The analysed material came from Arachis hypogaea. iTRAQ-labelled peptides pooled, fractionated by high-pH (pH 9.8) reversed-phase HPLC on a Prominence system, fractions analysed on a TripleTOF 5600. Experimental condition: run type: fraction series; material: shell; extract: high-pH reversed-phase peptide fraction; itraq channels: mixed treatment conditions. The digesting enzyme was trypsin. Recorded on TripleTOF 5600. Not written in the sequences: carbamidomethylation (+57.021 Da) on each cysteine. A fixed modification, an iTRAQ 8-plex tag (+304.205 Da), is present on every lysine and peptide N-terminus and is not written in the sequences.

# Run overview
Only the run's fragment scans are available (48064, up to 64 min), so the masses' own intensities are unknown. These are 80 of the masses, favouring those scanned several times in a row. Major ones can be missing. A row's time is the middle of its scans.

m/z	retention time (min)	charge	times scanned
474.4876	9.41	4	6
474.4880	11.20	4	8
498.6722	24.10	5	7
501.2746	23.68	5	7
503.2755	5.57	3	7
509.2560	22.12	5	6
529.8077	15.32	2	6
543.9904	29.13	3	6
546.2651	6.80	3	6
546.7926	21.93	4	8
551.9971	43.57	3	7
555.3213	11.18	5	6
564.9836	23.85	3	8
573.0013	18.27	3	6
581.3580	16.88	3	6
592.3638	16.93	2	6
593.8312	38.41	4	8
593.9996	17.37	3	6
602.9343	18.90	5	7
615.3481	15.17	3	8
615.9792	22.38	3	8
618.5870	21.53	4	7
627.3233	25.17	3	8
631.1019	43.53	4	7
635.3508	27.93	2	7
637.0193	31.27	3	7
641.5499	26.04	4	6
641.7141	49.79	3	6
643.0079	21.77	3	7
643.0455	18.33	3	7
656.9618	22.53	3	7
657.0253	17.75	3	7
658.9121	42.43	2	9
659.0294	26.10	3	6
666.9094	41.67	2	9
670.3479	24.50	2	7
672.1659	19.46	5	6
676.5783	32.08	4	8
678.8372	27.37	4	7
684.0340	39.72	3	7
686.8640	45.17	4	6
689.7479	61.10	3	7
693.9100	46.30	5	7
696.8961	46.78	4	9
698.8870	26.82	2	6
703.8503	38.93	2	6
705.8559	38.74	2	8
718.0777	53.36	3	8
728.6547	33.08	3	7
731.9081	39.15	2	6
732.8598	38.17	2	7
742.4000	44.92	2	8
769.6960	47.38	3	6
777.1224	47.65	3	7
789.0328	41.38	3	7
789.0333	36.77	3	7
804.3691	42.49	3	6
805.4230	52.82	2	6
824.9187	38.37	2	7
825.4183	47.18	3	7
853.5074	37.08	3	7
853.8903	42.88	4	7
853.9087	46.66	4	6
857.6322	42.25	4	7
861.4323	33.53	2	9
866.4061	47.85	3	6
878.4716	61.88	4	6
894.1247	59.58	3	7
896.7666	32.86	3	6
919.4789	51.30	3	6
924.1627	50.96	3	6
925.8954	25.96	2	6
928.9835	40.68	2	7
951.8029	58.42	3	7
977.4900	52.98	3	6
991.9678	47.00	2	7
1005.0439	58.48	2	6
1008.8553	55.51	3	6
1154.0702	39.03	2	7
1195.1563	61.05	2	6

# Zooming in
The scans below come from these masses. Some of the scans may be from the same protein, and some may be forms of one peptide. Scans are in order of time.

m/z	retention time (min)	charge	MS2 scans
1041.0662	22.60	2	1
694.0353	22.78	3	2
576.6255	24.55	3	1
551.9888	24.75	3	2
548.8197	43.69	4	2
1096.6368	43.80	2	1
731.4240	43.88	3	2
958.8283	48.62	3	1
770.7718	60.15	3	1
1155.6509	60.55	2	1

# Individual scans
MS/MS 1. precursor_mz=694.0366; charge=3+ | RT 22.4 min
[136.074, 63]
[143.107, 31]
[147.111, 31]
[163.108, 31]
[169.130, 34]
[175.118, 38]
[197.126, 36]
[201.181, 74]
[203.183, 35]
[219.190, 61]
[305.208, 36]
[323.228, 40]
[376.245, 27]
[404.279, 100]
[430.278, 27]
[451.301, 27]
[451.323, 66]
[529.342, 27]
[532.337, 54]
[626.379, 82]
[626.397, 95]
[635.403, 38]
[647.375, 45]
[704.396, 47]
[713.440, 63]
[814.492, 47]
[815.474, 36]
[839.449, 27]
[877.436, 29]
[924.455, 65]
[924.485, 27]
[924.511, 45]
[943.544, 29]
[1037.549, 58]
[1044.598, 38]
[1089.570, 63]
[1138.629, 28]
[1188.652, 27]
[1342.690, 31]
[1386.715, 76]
Identified fragments:
- y1 +R, 175.118
- y4 +IAA, 430.278
- y5 +V, 529.342
- y6 +P, 626.397
- y7 +S, 713.440
- y8 +T, 814.492
- b1 +V, 404.279
- b2 +Q, 532.337
- imm(Y), 136.074
Leading candidate: VQNGYGLTETSPVIAAR - 0.90
Protein: AMP-dependent synthetase/ligase domain-containing protein (Ahy_A04g021492, A0A445DKH9)

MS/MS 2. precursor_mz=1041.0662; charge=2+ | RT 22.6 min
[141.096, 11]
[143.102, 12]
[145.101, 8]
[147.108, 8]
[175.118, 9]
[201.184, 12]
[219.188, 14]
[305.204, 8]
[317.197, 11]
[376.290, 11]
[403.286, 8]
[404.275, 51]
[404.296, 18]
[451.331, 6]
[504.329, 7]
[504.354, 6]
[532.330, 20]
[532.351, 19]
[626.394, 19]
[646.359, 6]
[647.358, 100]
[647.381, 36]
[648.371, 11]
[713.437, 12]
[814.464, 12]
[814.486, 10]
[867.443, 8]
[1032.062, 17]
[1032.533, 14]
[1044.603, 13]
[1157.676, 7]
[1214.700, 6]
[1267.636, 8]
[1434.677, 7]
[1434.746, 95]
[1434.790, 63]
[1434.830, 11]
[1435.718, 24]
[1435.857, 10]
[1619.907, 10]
Against scan 1, this peptide measures about 1.03 Da heavier. Recurring here: scan 1's b1, b2, y1, y6, y7 and y8.
Identified fragments:
- y1 +R, 175.118
- y3 +AA, 317.197
- y6 +PVI, 626.394
- y7 +S, 713.437
- y8 +T, 814.486
- y14, 1434.746
- b1 +V, 404.275
- b2 +Q, 532.330
- b3 +N[Deamidated], 647.358
- b5 +GY, 867.443
- b9, 1267.636
- a1, 376.290
- a2, 504.354
- prec-H2O++, 1032.062
- prec-NH3++, 1032.533
Leading candidate: VQN[Deamidated]GYGLTETSPVIAAR - 0.99
Protein: AMP-dependent synthetase/ligase domain-containing protein (Ahy_A04g021492, A0A445DKH9)

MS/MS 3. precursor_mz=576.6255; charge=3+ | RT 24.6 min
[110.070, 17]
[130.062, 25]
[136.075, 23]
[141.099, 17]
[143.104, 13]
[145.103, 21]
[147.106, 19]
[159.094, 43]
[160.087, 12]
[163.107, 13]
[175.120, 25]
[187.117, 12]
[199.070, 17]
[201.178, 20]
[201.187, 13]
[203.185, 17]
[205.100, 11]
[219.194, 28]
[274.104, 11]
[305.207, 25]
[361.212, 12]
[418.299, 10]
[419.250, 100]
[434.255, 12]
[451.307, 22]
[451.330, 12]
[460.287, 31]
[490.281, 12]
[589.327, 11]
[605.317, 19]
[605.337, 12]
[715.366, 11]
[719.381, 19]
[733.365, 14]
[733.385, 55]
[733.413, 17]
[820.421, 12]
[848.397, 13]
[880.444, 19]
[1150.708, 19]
Identified fragments:
- y1 +R, 175.120
- y4 +VVS, 460.287
- y5 +E, 589.327
- y7 +GS, 733.385
- y8 +F, 880.444
- b1 +N, 419.250
- b2 +W, 605.337
- b3 +N, 719.381
- y7-H2O, 715.366
- internal-GSE, 274.104
- imm(W), 159.094
Leading candidate: NWNEFGSEVVSR - 0.99
Protein: Glycosyltransferase (Ahy_Scaffold1g106939, A0A444WTJ1)

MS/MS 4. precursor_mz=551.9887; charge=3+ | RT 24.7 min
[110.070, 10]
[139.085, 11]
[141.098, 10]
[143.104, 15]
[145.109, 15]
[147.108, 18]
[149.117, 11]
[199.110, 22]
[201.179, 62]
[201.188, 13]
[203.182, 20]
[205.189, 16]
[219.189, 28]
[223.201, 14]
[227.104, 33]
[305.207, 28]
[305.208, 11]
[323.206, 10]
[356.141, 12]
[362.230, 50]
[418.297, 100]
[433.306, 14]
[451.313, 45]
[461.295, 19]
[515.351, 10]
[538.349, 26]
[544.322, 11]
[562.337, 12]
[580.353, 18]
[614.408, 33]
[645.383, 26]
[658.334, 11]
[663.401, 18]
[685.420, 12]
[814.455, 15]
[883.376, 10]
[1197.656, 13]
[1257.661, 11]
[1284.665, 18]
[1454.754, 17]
Identified fragments:
- y1 +K, 451.313
- y2 +S, 538.349
- y3 +F, 685.420
- y4 +E, 814.455
- b1 +I, 418.297
- b2 +P, 515.351
- b3 +V, 614.408
- y1-H2O, 433.306
Leading candidate: IPVPEEFSK - 0.95
Protein: GDSL esterase/lipase (Ahy_B10g101759, A0A444X0E4)

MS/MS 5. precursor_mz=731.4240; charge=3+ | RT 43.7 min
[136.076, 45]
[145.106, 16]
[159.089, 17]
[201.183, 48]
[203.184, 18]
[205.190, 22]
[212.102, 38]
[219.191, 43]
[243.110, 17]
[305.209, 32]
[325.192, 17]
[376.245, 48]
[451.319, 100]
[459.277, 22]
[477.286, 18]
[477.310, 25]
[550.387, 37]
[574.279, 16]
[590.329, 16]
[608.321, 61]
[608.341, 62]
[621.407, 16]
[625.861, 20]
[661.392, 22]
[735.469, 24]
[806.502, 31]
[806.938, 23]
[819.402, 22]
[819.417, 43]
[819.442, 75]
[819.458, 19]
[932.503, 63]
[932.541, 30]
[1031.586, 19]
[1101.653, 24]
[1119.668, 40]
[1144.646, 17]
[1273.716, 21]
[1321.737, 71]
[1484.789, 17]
Identified fragments:
- y1 +K, 451.319
- y2 +V, 550.387
- y4 +NA, 735.469
- y5 +A, 806.502
- b1 +A, 376.245
- b3 +TM, 608.341
- b5 +PN, 819.442
- b6 +I, 932.503
- b7 +V, 1031.586
- y8-NH3, 1144.646
- b3-H2O, 590.329
Leading candidate: ATMPNIVNQLANAVK - 0.99
Protein: GDSL esterase/lipase (Ahy_B10g101759, A0A444X0E4)

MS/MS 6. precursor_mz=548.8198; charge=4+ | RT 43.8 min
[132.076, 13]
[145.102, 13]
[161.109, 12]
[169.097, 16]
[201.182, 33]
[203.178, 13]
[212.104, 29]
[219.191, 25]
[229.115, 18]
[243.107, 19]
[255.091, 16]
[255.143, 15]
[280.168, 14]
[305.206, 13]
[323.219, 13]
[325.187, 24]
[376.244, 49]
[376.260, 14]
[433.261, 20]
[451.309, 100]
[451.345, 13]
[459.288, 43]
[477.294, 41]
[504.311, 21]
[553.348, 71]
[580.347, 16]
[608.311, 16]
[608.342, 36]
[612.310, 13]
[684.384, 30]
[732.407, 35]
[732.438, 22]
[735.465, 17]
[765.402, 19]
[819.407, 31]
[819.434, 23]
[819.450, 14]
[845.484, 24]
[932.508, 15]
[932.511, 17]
Same neutral mass as scan 5, in a different charge state and at about the same time. Recurring here: that scan's b1, b3, b5, b6, y1 and y4.
Identified fragments:
- y1 +K, 451.309
- y4 +NAV, 735.465
- b1 +A, 376.244
- b2 +T, 477.294
- b3 +M, 608.342
- b5 +PN, 819.434
- b6 +I, 932.511
- b2-H2O, 459.288
- a3, 580.347
- internal-PNI, 325.187
Leading candidate: ATMPNIVNQLANAVK - 0.99
Protein: GDSL esterase/lipase (Ahy_B10g101759, A0A444X0E4)

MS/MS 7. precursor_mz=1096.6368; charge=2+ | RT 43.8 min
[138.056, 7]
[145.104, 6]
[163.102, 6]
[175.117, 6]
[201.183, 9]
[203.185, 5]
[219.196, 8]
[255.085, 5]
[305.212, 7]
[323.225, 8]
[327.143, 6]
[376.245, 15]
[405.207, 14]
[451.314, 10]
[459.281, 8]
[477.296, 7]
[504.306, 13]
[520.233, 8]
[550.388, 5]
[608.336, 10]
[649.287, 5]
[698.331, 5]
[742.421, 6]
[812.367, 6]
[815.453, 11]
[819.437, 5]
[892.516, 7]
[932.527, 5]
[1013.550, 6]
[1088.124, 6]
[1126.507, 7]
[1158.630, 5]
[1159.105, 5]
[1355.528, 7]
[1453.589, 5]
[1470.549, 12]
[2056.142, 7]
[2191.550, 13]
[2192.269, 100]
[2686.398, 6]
Same neutral mass as scan 5, in a different charge state and at about the same time. Shared peaks include that scan's b1, b3, b5, y1 and y2.
Identified fragments:
- y1 +K, 451.314
- y2 +V, 550.388
- b1 +A, 376.245
- b2 +T, 477.296
- b3 +M, 608.336
- b5 +PN, 819.437
- b6 +I, 932.527
- b2-H2O, 459.281
- prec-NH3++, 1088.124
- prec, 2192.269
- cleaved tag, 305.212
Leading candidate: ATMPNIVNQLANAVK - 0.99
Protein: GDSL esterase/lipase (Ahy_B10g101759, A0A444X0E4)

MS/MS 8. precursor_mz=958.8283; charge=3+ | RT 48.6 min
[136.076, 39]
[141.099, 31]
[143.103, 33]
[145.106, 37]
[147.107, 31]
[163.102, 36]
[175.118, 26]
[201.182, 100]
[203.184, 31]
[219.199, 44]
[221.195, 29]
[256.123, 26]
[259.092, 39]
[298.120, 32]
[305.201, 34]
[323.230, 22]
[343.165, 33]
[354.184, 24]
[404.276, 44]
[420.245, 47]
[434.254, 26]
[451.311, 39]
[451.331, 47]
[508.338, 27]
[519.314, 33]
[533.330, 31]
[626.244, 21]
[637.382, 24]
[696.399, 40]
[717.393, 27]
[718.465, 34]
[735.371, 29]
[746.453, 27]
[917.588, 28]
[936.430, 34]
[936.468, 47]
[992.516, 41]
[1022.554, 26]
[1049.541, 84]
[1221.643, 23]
Identified fragments:
- y1 +R, 175.118
- b6-H2O, 717.393
Leading candidate: AGSTGGRPPSIHVDEFM[Oxidation]ARQRER - 0.25; else LN[Deamidated]NVMDTQIAYALIDEQEGK - 0.20
Another sequence also explains some of the peaks.

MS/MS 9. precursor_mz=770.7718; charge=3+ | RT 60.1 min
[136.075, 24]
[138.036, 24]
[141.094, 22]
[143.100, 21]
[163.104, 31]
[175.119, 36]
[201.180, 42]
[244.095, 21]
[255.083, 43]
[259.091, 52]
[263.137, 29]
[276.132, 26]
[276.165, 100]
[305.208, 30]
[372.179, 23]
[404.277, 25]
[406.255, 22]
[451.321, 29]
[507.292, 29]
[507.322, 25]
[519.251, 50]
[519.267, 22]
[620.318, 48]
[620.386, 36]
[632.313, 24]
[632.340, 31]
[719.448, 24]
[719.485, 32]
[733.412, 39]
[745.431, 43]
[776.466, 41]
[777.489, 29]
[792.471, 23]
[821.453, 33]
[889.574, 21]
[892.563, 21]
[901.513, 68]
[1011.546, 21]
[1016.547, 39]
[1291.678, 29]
Identified fragments:
- y1 +R, 175.119
- y6, 821.453
- b3 +AED, 620.318
- b4 +I, 733.412
- imm(Y), 136.075
Leading candidate: AEDILTTLQSLELIQYR - 0.90
Protein: Histone acetyltransferase (Ahy_A03g013992, A0A445DWM3)

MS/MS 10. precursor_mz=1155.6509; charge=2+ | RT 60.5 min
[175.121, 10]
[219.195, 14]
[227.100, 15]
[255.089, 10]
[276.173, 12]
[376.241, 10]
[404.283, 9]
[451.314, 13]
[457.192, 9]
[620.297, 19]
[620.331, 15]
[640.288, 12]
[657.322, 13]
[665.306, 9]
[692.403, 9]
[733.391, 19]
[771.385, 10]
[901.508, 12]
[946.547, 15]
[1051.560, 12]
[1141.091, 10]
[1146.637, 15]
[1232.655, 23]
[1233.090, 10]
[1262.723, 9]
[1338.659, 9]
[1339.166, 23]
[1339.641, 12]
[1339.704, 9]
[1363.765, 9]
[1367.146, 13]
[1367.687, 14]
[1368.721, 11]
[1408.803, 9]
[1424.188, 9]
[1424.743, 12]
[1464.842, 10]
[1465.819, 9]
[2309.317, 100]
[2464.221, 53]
Identified fragments:
- y1 +R, 175.121
- y5, 692.403
- y10, 1262.723
- y11 +T, 1363.765
- y12 +T, 1464.842
- b3 +AED, 620.331
- b4 +I, 733.391
- prec-H2O++, 1146.637
Leading candidate: AEDILTTLQSLELIQYR - 0.90
Protein: Histone acetyltransferase (Ahy_A03g013992, A0A445DWM3)

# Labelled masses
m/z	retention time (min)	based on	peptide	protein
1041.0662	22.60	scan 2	VQN[Deamidated]GYGLTETSPVIAAR	AMP-dependent synthetase/ligase domain-containing protein (A0A445DKH9)
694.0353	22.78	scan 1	VQNGYGLTETSPVIAAR	AMP-dependent synthetase/ligase domain-containing protein (A0A445DKH9)
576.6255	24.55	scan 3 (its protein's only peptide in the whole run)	NWNEFGSEVVSR	Glycosyltransferase (A0A444WTJ1) (rests on one peptide)
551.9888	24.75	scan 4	IPVPEEFSK	GDSL esterase/lipase (A0A444X0E4)
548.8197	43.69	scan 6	ATMPNIVNQLANAVK	GDSL esterase/lipase (A0A444X0E4)
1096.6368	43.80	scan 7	ATMPNIVNQLANAVK	GDSL esterase/lipase (A0A444X0E4)
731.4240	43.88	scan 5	ATMPNIVNQLANAVK	GDSL esterase/lipase (A0A444X0E4)
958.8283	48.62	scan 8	AGSTGGRPPSIHVDEFM[Oxidation]ARQRER (only a guess)	-
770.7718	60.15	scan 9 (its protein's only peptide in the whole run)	AEDILTTLQSLELIQYR	Histone acetyltransferase (A0A445DWM3) (rests on one peptide)
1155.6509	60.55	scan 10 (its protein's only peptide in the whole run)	AEDILTTLQSLELIQYR	Histone acetyltransferase (A0A445DWM3) (rests on one peptide)

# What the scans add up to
- Scans 4, 5, 6 and 7: 2 peptides of GDSL esterase/lipase (Ahy_B10g101759, A0A444X0E4). These scans cover residues 162-170 and 196-210 of its 383 residues.